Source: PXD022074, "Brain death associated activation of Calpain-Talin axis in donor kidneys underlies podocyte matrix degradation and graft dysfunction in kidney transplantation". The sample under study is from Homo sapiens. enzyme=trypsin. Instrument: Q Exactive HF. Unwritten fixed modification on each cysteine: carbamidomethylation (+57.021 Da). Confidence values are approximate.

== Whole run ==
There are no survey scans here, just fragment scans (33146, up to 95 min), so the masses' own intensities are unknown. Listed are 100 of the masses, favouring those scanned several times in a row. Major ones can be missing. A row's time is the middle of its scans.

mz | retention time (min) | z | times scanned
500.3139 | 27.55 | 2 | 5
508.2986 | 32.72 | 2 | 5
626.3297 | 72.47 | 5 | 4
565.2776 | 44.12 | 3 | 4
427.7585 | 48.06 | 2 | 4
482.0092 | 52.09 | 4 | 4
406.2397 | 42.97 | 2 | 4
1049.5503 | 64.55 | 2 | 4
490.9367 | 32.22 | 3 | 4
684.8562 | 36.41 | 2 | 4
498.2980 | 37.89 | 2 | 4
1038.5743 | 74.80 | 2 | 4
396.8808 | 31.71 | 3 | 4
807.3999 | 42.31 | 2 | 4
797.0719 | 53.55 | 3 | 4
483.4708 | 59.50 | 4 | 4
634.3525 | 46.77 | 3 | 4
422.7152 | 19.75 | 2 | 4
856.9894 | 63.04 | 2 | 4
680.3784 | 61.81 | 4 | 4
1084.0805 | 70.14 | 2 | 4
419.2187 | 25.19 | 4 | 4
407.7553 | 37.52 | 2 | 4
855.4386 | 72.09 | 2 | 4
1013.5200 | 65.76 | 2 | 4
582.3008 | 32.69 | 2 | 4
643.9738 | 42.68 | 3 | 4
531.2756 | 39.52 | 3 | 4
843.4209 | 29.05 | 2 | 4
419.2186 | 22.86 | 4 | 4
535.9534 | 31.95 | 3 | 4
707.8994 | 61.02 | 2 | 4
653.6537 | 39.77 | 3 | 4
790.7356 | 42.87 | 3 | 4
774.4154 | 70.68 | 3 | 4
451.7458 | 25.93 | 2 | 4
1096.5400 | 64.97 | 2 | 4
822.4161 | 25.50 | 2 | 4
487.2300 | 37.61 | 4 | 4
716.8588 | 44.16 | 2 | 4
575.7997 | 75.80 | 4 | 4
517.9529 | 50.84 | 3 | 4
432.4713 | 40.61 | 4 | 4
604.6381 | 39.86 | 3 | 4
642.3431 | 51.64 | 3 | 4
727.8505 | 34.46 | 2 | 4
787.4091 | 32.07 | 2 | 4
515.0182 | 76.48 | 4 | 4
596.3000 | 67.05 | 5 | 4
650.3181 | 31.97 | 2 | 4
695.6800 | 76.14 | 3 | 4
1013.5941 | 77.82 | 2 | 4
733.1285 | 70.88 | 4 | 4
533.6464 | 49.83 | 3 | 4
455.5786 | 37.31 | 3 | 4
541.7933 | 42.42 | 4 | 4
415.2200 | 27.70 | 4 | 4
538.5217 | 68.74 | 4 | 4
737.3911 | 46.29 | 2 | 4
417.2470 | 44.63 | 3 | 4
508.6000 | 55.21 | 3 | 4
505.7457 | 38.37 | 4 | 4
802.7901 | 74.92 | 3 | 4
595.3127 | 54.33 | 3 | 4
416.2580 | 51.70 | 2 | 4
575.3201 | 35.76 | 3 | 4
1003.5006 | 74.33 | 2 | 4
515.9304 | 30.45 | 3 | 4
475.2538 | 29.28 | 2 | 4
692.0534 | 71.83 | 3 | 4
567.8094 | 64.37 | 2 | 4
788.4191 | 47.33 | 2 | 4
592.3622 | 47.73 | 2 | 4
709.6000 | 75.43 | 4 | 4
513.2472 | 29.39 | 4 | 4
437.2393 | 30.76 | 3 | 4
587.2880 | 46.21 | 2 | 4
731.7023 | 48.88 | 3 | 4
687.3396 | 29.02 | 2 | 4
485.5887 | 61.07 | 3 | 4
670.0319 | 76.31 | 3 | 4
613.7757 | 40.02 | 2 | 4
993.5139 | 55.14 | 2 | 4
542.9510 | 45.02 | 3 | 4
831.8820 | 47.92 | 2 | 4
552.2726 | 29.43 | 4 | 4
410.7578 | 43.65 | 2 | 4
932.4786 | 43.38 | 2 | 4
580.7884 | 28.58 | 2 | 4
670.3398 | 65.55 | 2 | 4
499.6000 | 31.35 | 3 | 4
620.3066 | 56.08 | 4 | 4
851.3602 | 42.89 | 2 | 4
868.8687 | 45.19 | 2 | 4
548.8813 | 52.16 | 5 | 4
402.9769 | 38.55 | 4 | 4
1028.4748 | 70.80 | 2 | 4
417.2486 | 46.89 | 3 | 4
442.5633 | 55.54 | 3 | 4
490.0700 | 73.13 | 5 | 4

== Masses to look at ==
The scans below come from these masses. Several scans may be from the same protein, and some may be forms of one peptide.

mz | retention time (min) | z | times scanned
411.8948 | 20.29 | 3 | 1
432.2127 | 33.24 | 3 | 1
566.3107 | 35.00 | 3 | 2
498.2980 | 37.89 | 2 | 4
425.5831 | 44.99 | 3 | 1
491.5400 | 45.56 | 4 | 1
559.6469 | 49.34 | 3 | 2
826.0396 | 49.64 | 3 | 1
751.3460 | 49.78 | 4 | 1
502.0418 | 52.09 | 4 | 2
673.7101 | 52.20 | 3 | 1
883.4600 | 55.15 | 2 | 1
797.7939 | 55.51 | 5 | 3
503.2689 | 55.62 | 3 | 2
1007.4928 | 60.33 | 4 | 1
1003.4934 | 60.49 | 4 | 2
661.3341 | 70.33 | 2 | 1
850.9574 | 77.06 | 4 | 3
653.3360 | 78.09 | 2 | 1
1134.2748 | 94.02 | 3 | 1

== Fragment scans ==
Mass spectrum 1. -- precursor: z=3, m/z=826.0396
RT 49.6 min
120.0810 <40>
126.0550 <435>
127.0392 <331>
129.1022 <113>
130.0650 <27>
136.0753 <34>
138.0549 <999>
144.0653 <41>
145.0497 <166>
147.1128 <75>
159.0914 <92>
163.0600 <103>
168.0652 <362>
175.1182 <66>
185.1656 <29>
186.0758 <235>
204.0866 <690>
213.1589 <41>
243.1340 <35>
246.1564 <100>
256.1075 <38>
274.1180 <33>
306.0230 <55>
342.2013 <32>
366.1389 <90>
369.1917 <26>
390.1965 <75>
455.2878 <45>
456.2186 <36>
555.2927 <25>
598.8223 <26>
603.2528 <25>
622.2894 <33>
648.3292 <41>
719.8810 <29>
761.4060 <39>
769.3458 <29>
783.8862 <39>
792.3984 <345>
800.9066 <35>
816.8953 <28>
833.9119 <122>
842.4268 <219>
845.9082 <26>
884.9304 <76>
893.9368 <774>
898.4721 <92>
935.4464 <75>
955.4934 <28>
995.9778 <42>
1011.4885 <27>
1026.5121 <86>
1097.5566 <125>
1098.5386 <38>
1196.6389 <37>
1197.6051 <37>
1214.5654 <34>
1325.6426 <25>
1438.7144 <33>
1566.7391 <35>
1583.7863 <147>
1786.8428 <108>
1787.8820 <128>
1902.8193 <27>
Ranked matches:
- WSLSVKN[Glycan:HexNAc2Hex3]FTMNEK (90%)
Assigned peaks: imm F = 120.08; y1-H2O+ = 129.10; HexNAc fragment oxonium = 138.05; HexNAc fragment oxonium = 144.07; y1+ = 147.11; imm W = 159.09; HexNAc-2H2O oxonium = 168.07; HexNAc-H2O oxonium = 186.08; HexNAc oxonium = 204.09; b2-H2O+ = 256.11; b2+ = 274.12; b6-H2O++ = 342.20; HexHexNAc oxonium = 366.14; b3-H2O+ = 369.19; y3+ = 390.20; b4-H2O+ = 456.22; b5-H2O+ = 555.29; y5+ = 622.29; y6+ = 769.35; Y0++ = 792.40; Y1++ = 893.94; y8+ = 1011.49; y10+ = 1197.61; Y0+ = 1583.79; Y1+ = 1786.84

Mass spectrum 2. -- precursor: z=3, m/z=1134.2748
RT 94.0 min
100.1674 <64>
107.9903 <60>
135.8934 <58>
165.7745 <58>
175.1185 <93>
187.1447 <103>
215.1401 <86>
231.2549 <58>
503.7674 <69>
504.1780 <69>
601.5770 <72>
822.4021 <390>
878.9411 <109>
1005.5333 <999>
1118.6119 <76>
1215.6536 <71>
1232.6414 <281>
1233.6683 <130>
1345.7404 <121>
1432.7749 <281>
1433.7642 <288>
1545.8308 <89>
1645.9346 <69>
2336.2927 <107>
Ranked matches:
- TLGQAEALDKICEVDLVISLNIPFETLKDR (90%)
Assigned peaks: y1+ = 175.12; a2+ = 187.14; b2+ = 215.14; int. CEVD = 504.18; b15++ = 822.40; b16++ = 878.94; y8+ = 1005.53; y9+ = 1118.61; y11+ = 1345.74; y12+ = 1432.77

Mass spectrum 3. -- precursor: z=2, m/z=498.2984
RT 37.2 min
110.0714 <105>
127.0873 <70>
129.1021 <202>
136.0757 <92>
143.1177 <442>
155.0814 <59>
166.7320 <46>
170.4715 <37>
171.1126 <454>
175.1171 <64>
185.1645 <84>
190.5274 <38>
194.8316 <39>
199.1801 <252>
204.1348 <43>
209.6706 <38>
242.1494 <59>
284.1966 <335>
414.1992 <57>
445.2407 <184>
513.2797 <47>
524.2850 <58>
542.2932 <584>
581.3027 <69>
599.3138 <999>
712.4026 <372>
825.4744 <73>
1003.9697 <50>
Ranked matches:
- AVILGPPGSGK (99%)
Assigned peaks: int. GP-CO = 127.09; y1-H2O+ = 129.10; a2+ = 143.12; int. GP = 155.08; b2+ = 171.11; y2+ = 204.13; b3+ = 284.20; y5+ = 445.24; y6-H2O+ = 524.29; y6+ = 542.29; y7-H2O+ = 581.30; y7+ = 599.31; y8+ = 712.40; y9+ = 825.47

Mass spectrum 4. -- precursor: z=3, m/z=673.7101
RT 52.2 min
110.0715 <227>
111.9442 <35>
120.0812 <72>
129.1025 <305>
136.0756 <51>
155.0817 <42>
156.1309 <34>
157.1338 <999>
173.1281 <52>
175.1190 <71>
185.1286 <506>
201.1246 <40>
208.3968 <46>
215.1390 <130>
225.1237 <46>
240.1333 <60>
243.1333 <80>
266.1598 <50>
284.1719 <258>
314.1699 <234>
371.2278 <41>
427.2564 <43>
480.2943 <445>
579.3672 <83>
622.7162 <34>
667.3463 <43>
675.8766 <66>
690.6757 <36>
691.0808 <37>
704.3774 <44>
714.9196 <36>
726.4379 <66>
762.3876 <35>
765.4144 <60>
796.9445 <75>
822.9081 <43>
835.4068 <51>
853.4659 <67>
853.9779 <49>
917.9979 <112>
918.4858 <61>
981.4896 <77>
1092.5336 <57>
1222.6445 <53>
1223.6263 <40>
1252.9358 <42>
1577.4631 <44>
Ranked matches:
- AIELLEKLQESGEVPVHK (99%)
Assigned peaks: imm H = 110.07; y1-H2O+ = 129.10; a2+ = 157.13; b2+ = 185.13; int. IE-CO = 215.14; int. IE-H2O = 225.12; int. IE = 243.13; y2-H2O+ = 266.16; y2+ = 284.17; b3+ = 314.17; int. LEK = 371.23; b4+ = 427.26; y4+ = 480.29; y5+ = 579.37; y12-NH3++ = 667.35; y12++ = 675.88; y7+ = 765.41; y14++ = 796.94; y15++ = 853.47; y16++ = 918.00; y9+ = 981.49; y10-NH3+ = 1092.53; y11+ = 1222.64

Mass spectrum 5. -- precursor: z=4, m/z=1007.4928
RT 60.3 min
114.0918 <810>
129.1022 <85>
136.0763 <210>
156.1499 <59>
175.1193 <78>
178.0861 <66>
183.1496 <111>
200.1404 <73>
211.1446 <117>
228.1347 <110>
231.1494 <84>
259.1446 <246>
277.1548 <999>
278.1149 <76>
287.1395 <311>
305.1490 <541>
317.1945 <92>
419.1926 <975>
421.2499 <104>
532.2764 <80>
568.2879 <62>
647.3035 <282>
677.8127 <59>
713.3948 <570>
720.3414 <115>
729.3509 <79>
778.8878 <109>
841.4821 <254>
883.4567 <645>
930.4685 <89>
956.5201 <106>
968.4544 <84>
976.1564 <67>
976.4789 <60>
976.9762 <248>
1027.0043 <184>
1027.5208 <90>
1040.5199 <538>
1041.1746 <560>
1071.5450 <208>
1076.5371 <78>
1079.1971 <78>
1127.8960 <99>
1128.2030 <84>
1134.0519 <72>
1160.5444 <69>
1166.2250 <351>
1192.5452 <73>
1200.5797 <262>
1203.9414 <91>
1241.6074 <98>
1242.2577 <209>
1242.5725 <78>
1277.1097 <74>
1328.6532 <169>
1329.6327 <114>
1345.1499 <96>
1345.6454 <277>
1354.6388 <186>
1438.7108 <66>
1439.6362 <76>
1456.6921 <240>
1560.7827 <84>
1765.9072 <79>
Ranked matches:
- [Acetyl]-VYNLDFNPPHVHGIDDVTGEPLVQQEDDKPEAVAAR (90%)
Assigned peaks: a1+ = 114.09; imm Y = 136.08; y1+ = 175.12; int. PL-CO = 183.15; int. NL-CO = 200.14; int. PL = 211.14; int. NL = 228.13; a2+ = 277.15; int. YN = 278.11; b2-H2O+ = 287.14; b2+ = 305.15; y3+ = 317.19; b3+ = 419.19; y8++ = 421.25; b4+ = 532.28; b5+ = 647.30; y7+ = 713.39; y13-NH3++ = 720.34; b12-H2O++ = 729.35; y8+ = 841.48; y16++ = 883.46; y9+ = 956.52; y18++ = 976.48; y19++ = 1027.00; y29+++ = 1040.52; y10+ = 1071.55; y20++ = 1076.54; y21++ = 1134.05; y11+ = 1200.58; y34+++ = 1241.61; b23-H2O++ = 1277.11; y12+ = 1328.65; y25++ = 1345.15; y25++ isotope = 1345.65; y13-H2O+ = 1438.71; y13+ = 1456.69; y16+ = 1765.91

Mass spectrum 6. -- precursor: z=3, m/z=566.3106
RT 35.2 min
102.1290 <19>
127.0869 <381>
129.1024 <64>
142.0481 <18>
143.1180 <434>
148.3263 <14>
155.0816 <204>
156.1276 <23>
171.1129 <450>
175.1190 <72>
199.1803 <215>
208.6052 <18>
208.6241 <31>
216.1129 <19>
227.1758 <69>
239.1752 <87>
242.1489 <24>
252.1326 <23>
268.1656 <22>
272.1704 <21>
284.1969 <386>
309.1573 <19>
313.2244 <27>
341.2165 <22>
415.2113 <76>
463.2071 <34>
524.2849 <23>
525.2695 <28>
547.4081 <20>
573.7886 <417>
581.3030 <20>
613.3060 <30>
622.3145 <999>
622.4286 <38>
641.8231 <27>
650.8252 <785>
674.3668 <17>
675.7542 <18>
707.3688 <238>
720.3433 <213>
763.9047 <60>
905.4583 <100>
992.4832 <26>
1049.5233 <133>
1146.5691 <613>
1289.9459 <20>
Against scan 3, the neutral mass is about 701.33 Da heavier. The peaks in common include scan 3's b2+ and b3+. Shifted by that mass: that scan's y2+ to 905.46 (y8+ here), y5+ to 1146.57 (y11+ here).
Ranked matches:
- AVILGPPGSGKGTVCQR (99%)
Assigned peaks: int. GP-CO = 127.09; a2+ = 143.12; int. GP = 155.08; b2+ = 171.11; y1+ = 175.12; int. IL-CO = 199.18; int. IL = 227.18; int. GPP = 252.13; int. LGP = 268.17; b3+ = 284.20; int. GPPG = 309.16; y3+ = 463.21; int. PPGSGK = 524.28; y10++ = 525.27; y11++ = 573.79; y12-H2O++ = 613.31; y12++ = 622.31; y13-H2O++ = 641.82; y13++ = 650.83; y14++ = 707.37; y6+ = 720.34; y15++ = 763.90; y8+ = 905.46; y9+ = 992.48; y10+ = 1049.52; y11+ = 1146.57

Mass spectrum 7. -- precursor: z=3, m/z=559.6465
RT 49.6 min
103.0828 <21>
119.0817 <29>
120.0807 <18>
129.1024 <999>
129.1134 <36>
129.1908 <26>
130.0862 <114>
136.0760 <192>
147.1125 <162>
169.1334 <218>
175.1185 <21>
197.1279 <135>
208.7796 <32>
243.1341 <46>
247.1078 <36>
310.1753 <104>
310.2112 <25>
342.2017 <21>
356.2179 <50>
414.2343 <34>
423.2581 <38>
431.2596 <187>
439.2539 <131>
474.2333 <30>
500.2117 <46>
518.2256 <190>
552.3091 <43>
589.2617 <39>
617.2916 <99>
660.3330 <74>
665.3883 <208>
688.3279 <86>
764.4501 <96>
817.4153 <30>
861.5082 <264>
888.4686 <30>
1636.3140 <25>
Ranked matches:
- [Gln->pyro-Glu]-QYKDVAKPVIELYK (99%)
Assigned peaks: y1-H2O+ = 129.10; y1-NH3+ = 130.09; imm Y = 136.08; y1+ = 147.11; int. PV-CO = 169.13; int. PV = 197.13; int. IE = 243.13; a2+ = 247.11; y2+ = 310.18; int. PVI = 310.21; int. VIE = 342.20; int. IEL = 356.22; int. KDVA = 414.23; y3+ = 423.26; y7++ = 431.26; int. PVIE = 439.25; b4-H2O+ = 500.21; b4+ = 518.23; y4+ = 552.31; b5+ = 617.29; a6+ = 660.33; y5+ = 665.39; b6+ = 688.33; y6+ = 764.45; y7+ = 861.51

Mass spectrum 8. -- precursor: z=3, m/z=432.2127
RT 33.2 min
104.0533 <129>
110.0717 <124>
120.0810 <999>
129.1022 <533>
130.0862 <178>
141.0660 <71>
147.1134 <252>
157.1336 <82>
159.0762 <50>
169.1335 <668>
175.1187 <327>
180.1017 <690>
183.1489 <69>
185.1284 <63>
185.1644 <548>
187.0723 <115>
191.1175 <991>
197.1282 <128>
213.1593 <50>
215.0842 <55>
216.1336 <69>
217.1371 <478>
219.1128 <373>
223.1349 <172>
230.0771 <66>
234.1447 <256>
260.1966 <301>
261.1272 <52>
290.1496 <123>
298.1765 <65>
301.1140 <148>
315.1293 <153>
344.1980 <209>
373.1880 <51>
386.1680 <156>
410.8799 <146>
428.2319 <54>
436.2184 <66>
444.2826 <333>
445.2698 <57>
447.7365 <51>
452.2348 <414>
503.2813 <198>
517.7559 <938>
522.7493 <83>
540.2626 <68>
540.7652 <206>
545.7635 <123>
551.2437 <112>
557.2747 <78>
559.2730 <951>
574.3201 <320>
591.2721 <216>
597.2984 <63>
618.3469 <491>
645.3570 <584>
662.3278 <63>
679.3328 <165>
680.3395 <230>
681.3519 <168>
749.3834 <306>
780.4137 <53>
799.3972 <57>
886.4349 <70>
Ranked matches:
- LM[Oxidation]MSELENRR (99%)
Assigned peaks: imm M = 104.05; y1+ = 175.12; b2-CH4SO+ = 197.13; y3++ = 223.13; b2+ = 261.13; y5++ = 344.20; p-CH4SO+++ = 410.88; y3-NH3+ = 428.23; y7++ = 452.23; y8++ = 517.76; y4-NH3+ = 557.27; y9-CH4SO++ = 559.27; y9++ = 591.27; y6-NH3+ = 799.40; y7-NH3+ = 886.43
Probable second peptide in the scan: AFAAGADIK/2 at m/z 432.23, with y1+ = 147.11; b2+ = 219.11; y2+ = 260.20; b3+ = 290.15; y5+ = 503.28; y6+ = 574.32; y7+ = 645.36

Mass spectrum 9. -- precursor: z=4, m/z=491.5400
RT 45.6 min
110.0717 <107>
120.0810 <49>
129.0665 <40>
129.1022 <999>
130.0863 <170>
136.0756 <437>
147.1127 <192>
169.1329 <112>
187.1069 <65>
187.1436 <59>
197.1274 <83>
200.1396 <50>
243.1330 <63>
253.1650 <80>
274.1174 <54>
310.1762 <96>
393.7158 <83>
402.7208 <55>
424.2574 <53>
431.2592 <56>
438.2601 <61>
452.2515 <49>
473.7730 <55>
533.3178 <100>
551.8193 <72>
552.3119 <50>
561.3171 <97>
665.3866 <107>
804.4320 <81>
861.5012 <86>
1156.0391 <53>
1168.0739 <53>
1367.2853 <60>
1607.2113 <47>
Relative to scan 7, this peptide measures about 286.21 Da heavier. Recurring here: scan 7's y1+, y2+, y4+, y5+, y7+ and y7++. Moved by the same mass: that scan's b4+ to 804.43 (b6+ here).
Ranked matches:
- LRQYKDVAKPVIELYK (99%)
Assigned peaks: y1-H2O+ = 129.10; y1-NH3+ = 130.09; imm Y = 136.08; y1+ = 147.11; int. PV-CO = 169.13; int. PV = 197.13; int. AK = 200.14; int. IE = 243.13; b2-NH3+ = 253.17; y2+ = 310.18; b6-H2O++ = 393.72; b6++ = 402.72; y7++ = 431.26; b7++ = 452.25; a4+ = 533.32; b9++ = 551.82; y4+ = 552.31; b4+ = 561.32; y5+ = 665.39; b6+ = 804.43; y7+ = 861.50

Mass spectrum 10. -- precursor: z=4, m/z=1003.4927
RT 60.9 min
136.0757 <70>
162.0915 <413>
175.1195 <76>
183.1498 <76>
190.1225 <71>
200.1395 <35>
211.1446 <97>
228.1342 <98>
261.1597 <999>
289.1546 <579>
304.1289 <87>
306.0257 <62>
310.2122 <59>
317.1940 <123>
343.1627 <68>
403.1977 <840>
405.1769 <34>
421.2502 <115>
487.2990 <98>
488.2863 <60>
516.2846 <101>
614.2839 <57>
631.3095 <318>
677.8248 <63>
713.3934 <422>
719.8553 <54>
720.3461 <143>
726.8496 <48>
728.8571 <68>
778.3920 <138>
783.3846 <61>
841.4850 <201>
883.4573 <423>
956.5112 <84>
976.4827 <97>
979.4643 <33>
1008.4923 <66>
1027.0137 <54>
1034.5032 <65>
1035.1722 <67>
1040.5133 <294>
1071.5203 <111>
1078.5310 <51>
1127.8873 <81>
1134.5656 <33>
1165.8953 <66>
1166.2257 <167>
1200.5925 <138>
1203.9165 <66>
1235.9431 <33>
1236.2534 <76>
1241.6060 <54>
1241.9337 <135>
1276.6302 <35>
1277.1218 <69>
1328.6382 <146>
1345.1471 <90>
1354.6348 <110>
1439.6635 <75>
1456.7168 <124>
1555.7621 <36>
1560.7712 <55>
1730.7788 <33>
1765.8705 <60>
Against scan 5, this peptide measures about 16.00 Da lighter. The peaks in common include scan 5's y12+, y13+, y16++, y18++, y19++, y25++, y29+++ and y34+++. Shifted by that mass: that scan's b2+ to 289.15, b3+ to 403.20, b4+ to 516.28, b5+ to 631.31.
Ranked matches:
- [Delta:H(2)C(2)]-VYNLDFNPPHVHGIDDVTGEPLVQQEDDKPEAVAAR (90%)
Assigned peaks: imm Y = 136.08; y1+ = 175.12; int. PL-CO = 183.15; int. NL-CO = 200.14; int. PL = 211.14; int. NL = 228.13; a2+ = 261.16; b2+ = 289.15; int. PLV = 310.21; y3+ = 317.19; int. NLD = 343.16; b3+ = 403.20; y8++ = 421.25; y5+ = 487.30; a4+ = 488.29; b4+ = 516.28; b5-NH3+ = 614.28; b5+ = 631.31; y7+ = 713.39; y13-H2O++ = 719.86; y13-NH3++ = 720.35; y13++ = 728.86; y8+ = 841.49; y16++ = 883.46; y9+ = 956.51; y18++ = 976.48; y19++ = 1027.01; y29+++ = 1040.51; y30+++ = 1078.53; y32+++ = 1165.90; y32+++ isotope = 1166.23; y11+ = 1200.59; y34+++ = 1241.61; y34+++ isotope = 1241.93; y24++ = 1276.63; y24++ isotope = 1277.12; y12+ = 1328.64; y25++ = 1345.15; y13-NH3+ = 1439.66; y13+ = 1456.72; y14+ = 1555.76

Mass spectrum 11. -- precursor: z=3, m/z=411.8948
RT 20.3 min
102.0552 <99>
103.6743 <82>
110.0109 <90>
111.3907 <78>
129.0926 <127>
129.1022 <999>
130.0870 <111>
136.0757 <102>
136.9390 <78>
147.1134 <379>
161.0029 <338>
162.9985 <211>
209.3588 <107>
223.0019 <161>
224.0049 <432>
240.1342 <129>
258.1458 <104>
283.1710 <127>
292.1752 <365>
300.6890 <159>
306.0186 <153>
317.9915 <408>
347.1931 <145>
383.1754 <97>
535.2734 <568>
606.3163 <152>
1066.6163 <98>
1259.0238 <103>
Ranked matches:
- KKEELASTAEK (99%)
Assigned peaks: imm E = 102.06; b2++ = 129.10; y1-NH3+ = 130.09; y1+ = 147.11; b4++ = 258.15; y3+ = 347.19; y5+ = 535.27; y6+ = 606.32

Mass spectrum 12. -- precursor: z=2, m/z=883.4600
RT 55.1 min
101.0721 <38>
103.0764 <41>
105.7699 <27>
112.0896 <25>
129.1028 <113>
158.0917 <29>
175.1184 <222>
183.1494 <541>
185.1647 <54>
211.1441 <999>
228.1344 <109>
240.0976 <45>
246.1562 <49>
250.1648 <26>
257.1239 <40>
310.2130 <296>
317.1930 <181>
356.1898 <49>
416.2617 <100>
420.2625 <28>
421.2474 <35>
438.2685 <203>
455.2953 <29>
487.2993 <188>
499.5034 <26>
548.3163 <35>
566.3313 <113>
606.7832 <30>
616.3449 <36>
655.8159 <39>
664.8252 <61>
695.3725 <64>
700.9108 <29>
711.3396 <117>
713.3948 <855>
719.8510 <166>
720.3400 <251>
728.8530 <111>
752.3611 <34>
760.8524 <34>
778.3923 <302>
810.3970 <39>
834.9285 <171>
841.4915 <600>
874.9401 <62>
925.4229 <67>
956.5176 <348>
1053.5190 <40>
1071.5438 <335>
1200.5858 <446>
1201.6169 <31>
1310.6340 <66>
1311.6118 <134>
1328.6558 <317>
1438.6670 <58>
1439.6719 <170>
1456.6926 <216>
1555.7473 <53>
Against scan 10, this peptide measures about 2245.04 Da lighter. Recurring here: that scan's y7+, y8+, y8++, y9+, y11+, y12+, y13+ and y13++.
Ranked matches:
- PLVQQEDDKPEAVAAR (99%)
Assigned peaks: imm Q = 101.07; y1-NH3+ = 158.09; y1+ = 175.12; a2+ = 183.15; b2+ = 211.14; int. VQ = 228.13; y2+ = 246.16; int. QQ = 257.12; b3+ = 310.21; y3+ = 317.19; int. VQQ = 356.19; y4+ = 416.26; b4-H2O+ = 420.26; y8++ = 421.25; b4+ = 438.27; y5+ = 487.30; b5-H2O+ = 548.32; b5+ = 566.33; y6+ = 616.34; y12-H2O++ = 655.82; y12++ = 664.83; b6+ = 695.37; y7+ = 713.39; y13-H2O++ = 719.85; y13-NH3++ = 720.34; y13++ = 728.85; b14-NH3++ = 752.36; y14++ = 778.39; b7+ = 810.40; y15++ = 834.93; y8+ = 841.49; p-NH3++ = 874.94; b8+ = 925.42; y9+ = 956.52; b9+ = 1053.52; y10+ = 1071.54; y11+ = 1200.59; y12-H2O+ = 1310.63; y12-NH3+ = 1311.61; y12+ = 1328.66; y13-NH3+ = 1439.67; y13+ = 1456.69

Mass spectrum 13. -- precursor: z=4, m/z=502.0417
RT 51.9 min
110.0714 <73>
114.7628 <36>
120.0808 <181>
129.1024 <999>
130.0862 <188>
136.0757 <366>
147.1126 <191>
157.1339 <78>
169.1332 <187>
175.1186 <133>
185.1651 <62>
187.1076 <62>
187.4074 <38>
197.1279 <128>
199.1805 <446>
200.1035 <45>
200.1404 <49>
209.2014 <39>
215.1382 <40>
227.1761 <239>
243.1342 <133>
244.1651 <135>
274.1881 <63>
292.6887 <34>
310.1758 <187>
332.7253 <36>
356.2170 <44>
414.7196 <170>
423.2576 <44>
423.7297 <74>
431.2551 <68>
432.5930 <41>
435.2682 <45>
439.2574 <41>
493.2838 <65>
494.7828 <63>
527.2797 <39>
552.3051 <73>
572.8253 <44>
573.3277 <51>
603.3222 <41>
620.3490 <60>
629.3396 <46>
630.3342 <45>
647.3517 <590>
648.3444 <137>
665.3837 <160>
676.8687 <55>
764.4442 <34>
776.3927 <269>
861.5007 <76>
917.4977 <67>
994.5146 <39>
Compared with scan 9, this peptide measures about 42.01 Da heavier. The peaks in common include scan 9's y1+, y2+, y4+, y5+, y7+ and y7++. Shifted by that mass, divided by the ion's charge: scan 9's b4+ to 603.32, b6++ to 423.73, b9++ to 572.83.
Ranked matches:
- [Acetyl]-LRQYKDVAKPVIELYK (70%)
- something unlisted (30%)
Assigned peaks: y1-H2O+ = 129.10; y1-NH3+ = 130.09; imm Y = 136.08; y1+ = 147.11; y2+ = 310.18; int. IEL = 356.22; b6-H2O++ = 414.72; y3+ = 423.26; b6++ = 423.73; y7++ = 431.26; y4+ = 552.31; b9++ = 572.83; b9++ isotope = 573.33; b4+ = 603.32; b15+++ = 620.35; y5+ = 665.38; y6+ = 764.44; y7+ = 861.50

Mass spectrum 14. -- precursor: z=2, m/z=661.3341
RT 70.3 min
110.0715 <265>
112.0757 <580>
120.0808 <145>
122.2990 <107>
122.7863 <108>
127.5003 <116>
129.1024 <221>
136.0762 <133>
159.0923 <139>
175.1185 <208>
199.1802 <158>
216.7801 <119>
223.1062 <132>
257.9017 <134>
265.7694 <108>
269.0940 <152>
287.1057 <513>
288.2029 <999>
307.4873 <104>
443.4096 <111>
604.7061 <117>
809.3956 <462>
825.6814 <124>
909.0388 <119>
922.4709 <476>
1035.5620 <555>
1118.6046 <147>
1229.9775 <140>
Ranked matches:
- [Acetyl]-PM[Oxidation]ILGYWDIR (99%)
Assigned peaks: a1+ = 112.08; imm Y = 136.08; imm W = 159.09; y1+ = 175.12; b2-CH4SO+ = 223.11; b2-H2O+ = 269.09; b2+ = 287.11; y2+ = 288.20; y6+ = 809.40; y7+ = 922.47; y8+ = 1035.56; y9-CH4SO+ = 1118.60

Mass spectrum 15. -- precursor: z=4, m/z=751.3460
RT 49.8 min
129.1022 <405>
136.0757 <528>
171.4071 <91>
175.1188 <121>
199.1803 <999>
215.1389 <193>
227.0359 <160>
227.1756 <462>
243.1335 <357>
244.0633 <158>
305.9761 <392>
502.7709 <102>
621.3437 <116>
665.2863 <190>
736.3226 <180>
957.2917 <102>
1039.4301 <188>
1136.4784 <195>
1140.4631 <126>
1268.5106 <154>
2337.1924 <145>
Ranked matches:
- LLLEYTDSSYEEKKYTMGDAPDYDR (90%)
Assigned peaks: imm Y = 136.08; y1+ = 175.12; a2+ = 199.18; int. LE-CO = 215.14; b2+ = 227.18; int. LE = 243.13; y5+ = 665.29; y6+ = 736.32; y9+ = 1039.43; y10+ = 1140.46

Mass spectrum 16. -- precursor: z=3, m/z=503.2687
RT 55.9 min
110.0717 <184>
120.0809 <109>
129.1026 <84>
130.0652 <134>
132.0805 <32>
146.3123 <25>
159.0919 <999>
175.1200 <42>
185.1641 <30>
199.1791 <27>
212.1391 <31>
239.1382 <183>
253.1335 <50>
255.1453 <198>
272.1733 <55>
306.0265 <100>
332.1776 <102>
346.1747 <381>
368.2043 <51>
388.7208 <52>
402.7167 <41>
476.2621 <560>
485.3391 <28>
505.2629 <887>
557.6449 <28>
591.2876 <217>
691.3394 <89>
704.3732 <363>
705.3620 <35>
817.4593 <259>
Ranked matches:
- [Delta:H(2)C(2)]-RGQHWLLDGFPR (85%)
- something unlisted (15%)
Assigned peaks: imm H = 110.07; imm F = 120.08; imm W = 159.09; y1+ = 175.12; b4++ = 253.13; y2-NH3+ = 255.15; y2+ = 272.17; b5++ = 346.17; b3+ = 368.20; b6++ = 402.72; y4+ = 476.26; b4+ = 505.26; y5+ = 591.29; b5+ = 691.34; y6+ = 704.37; y7+ = 817.46

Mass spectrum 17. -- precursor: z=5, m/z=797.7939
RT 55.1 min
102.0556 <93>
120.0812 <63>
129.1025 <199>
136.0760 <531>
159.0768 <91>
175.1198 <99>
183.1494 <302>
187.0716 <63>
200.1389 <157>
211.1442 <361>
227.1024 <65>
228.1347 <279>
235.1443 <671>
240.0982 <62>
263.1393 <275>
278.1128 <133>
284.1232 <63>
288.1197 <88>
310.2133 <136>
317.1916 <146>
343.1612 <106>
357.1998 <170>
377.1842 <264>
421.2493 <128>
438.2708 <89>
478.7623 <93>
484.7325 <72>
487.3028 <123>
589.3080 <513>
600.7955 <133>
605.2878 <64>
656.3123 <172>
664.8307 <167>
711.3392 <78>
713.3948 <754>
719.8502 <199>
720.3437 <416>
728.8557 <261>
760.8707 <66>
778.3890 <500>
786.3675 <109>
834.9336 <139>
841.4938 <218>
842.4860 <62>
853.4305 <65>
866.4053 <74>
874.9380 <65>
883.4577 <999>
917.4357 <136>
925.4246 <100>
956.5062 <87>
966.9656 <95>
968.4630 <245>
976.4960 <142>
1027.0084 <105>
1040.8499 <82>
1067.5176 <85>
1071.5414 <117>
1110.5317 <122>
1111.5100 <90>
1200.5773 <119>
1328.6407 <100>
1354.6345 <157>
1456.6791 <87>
Compared with scan 10, this peptide measures about 26.01 Da lighter. Shared peaks include that scan's y8++, y9+, y11+, y12+, y13++, y16++, y18++ and y19++. Shifted by that mass: scan 10's b2+ to 263.14, b3+ to 377.18, b5+ to 605.29.
Ranked matches:
- VYNLDFNPPHVHGIDDVTGEPLVQQEDDKPEAVAAR (99%)
Assigned peaks: imm E = 102.06; imm F = 120.08; imm Y = 136.08; int. TG = 159.08; y1+ = 175.12; int. PL-CO = 183.15; int. GE = 187.07; int. NL-CO = 200.14; int. PL = 211.14; int. EP = 227.10; int. NL = 228.13; a2+ = 235.14; b2+ = 263.14; int. YN = 278.11; int. GEP = 284.12; int. TGE = 288.12; int. PLV = 310.21; y3+ = 317.19; int. NLD = 343.16; y7++ = 357.20; b3+ = 377.18; y8++ = 421.25; int. PLVQ = 438.27; y9++ = 478.76; y5+ = 487.30; y16+++ = 589.31; y11++ = 600.80; b5+ = 605.29; y12-NH3++ = 656.31; y12++ = 664.83; y7+ = 713.39; y13-H2O++ = 719.85; y13-NH3++ = 720.34; y13++ = 728.86; y14++ = 778.39; y15++ = 834.93; y8+ = 841.49; b7+ = 866.41; y16-NH3++ = 874.94; y16++ = 883.46; b16++ = 917.44; y9+ = 956.51; b17++ = 966.97; y18++ = 976.50; y19++ = 1027.01; y10+ = 1071.54; b20++ = 1110.53; y11+ = 1200.58; y12+ = 1328.64; y13+ = 1456.68

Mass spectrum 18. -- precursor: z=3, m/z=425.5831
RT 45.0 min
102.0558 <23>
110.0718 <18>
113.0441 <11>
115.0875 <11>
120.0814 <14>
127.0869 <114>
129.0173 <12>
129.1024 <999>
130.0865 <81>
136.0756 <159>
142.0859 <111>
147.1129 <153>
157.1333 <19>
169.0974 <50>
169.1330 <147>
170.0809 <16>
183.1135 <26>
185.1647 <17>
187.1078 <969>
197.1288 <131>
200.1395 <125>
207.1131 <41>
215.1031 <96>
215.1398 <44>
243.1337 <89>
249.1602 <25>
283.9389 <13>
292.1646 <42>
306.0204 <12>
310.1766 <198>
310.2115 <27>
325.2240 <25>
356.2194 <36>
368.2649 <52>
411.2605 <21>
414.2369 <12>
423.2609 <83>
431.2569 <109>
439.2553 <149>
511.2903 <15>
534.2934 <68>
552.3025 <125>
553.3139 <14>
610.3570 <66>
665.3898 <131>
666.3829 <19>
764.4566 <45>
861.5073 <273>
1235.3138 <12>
Against scan 9, the neutral mass is about 688.40 Da lighter. Recurring here: scan 9's y1+, y2+, y4+, y5+, y7+ and y7++.
Ranked matches:
- DVAKPVIELYK (99%)
Assigned peaks: imm E = 102.06; y1-H2O+ = 129.10; y1-NH3+ = 130.09; imm Y = 136.08; y1+ = 147.11; int. PV-CO = 169.13; a2+ = 187.11; int. PV = 197.13; int. AK = 200.14; b2+ = 215.10; int. IE-CO = 215.14; int. IE = 243.13; y2-H2O+ = 292.16; y2+ = 310.18; int. PVI = 310.21; int. KPV = 325.22; int. IEL = 356.22; b4+ = 414.24; y3+ = 423.26; y7++ = 431.26; int. PVIE = 439.26; b5+ = 511.29; y4-H2O+ = 534.29; y4+ = 552.30; b6+ = 610.36; y5+ = 665.39; y6+ = 764.46; y7+ = 861.51

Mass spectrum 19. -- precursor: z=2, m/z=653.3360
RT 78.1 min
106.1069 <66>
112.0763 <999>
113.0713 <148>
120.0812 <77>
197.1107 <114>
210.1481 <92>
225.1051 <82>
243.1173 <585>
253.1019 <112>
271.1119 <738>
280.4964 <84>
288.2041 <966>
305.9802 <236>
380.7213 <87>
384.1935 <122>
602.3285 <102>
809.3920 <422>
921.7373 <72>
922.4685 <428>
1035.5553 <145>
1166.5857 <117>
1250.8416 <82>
Against scan 14, this peptide measures about 16.00 Da lighter. The peaks in common include that scan's y2+, y6+, y7+ and y8+. Moved by the same mass: scan 14's b2+ to 271.11.
Ranked matches:
- [Acetyl]-PMILGYWDIR (99%)
Assigned peaks: a1+ = 112.08; a2+ = 243.12; b2-H2O+ = 253.10; b2+ = 271.11; y2+ = 288.20; b3+ = 384.19; y6+ = 809.39; y7+ = 922.47; y8+ = 1035.56; y9+ = 1166.59

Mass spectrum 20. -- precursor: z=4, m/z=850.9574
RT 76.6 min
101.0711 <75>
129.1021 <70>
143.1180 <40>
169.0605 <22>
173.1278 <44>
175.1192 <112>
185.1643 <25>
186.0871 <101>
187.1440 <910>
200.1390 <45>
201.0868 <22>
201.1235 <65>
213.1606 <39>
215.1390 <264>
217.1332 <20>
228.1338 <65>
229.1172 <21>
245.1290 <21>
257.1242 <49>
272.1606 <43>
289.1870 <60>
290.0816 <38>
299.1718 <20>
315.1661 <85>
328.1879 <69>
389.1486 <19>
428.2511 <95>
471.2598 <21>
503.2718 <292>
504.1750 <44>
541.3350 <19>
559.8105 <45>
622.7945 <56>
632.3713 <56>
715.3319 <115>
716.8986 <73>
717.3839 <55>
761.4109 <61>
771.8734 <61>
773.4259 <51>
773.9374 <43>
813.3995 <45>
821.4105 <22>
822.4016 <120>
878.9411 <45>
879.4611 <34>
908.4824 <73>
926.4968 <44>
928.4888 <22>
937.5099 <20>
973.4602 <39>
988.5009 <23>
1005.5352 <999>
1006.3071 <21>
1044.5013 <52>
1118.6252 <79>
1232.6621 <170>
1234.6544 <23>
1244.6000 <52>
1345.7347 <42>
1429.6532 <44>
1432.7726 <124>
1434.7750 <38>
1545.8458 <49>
The same neutral mass as scan 2, in a different charge state, but 17 min earlier. Recurring here: scan 2's b2+, b15++, b16++, y1+, y8+, y9+, y11+ and y12+.
Ranked matches:
- TLGQAEALDKICEVDLVISLNIPFETLKDR (99%)
Assigned peaks: imm Q = 101.07; int. IS-CO = 173.13; y1+ = 175.12; int. LV-CO = 185.16; int. GQ = 186.09; a2+ = 187.14; int. LN-CO = 200.14; int. AE = 201.09; int. IS = 201.12; int. LV = 213.16; b2+ = 215.14; int. PF-CO = 217.13; int. LN = 228.13; int. LD = 229.12; int. PF = 245.13; int. GQA = 257.12; b3+ = 272.16; int. CE = 290.08; int. LGQ = 299.17; int. SLN = 315.17; int. VDL = 328.19; int. CEV = 389.15; int. ALDK = 428.25; b5+ = 471.26; y8++ = 503.27; int. CEVD = 504.18; y9++ = 559.81; y5+ = 632.37; y12++ = 716.90; y6+ = 761.41; y13++ = 773.43; b15-H2O++ = 813.40; b15++ = 822.40; b16++ = 878.94; y7+ = 908.48; b17++ = 928.49; y8-NH3+ = 988.50; y8+ = 1005.54; y9+ = 1118.63; y10+ = 1232.66; y11+ = 1345.73; y12+ = 1432.77; y13+ = 1545.85

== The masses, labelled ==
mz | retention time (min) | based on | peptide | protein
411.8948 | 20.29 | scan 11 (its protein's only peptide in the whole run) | KKEELASTAEK | DNAJC12 (rests on one peptide)
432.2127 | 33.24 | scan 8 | LM[Oxidation]MSELENRR | AK4
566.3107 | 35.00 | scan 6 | AVILGPPGSGKGTVCQR | AK4
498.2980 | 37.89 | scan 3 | AVILGPPGSGK | AK4
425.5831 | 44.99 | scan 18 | DVAKPVIELYK | AK4
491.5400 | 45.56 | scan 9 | LRQYKDVAKPVIELYK | AK4
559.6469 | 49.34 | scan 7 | [Gln->pyro-Glu]-QYKDVAKPVIELYK | AK4
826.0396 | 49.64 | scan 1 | WSLSVKN[Glycan:HexNAc2Hex3]FTMNEK | GGH
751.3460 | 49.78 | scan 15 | LLLEYTDSSYEEKKYTMGDAPDYDR | GSTM1 (or a close relative)
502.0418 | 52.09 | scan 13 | [Acetyl]-LRQYKDVAKPVIELYK (uncertain) | AK4, if the peptide is right
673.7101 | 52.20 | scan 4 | AIELLEKLQESGEVPVHK | LIN7A
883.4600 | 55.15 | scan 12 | PLVQQEDDKPEAVAAR | AK4
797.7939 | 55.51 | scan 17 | VYNLDFNPPHVHGIDDVTGEPLVQQEDDKPEAVAAR | AK4
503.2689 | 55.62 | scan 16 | [Delta:H(2)C(2)]-RGQHWLLDGFPR | AK4
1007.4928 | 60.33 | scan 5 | [Acetyl]-VYNLDFNPPHVHGIDDVTGEPLVQQEDDKPEAVAAR | AK4
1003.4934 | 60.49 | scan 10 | [Delta:H(2)C(2)]-VYNLDFNPPHVHGIDDVTGEPLVQQEDDKPEAVAAR | AK4
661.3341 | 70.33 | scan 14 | [Acetyl]-PM[Oxidation]ILGYWDIR | GSTM1
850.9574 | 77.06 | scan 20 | TLGQAEALDKICEVDLVISLNIPFETLKDR | AK4
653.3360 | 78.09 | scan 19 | [Acetyl]-PMILGYWDIR | GSTM1
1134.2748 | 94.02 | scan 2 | TLGQAEALDKICEVDLVISLNIPFETLKDR | AK4

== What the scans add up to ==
- Scans 2, 3, 5, 6, 7, 8, 9, 10, 12, 16, 17, 18 and 20: 10 peptides of Adenylate kinase 4, mitochondrial (AK4, P27144). These scans cover residues 8-24, 72-122 and 135-186 of its 223 residues. Scan 13 may belong here too.
- Scans 14, 15 and 19: 2 peptides of Glutathione S-transferase Mu 1 (GSTM1, P09488). These scans cover residues 2-11 and 19-43 of its 218 residues. 1 of the peptides could also come from a close relative.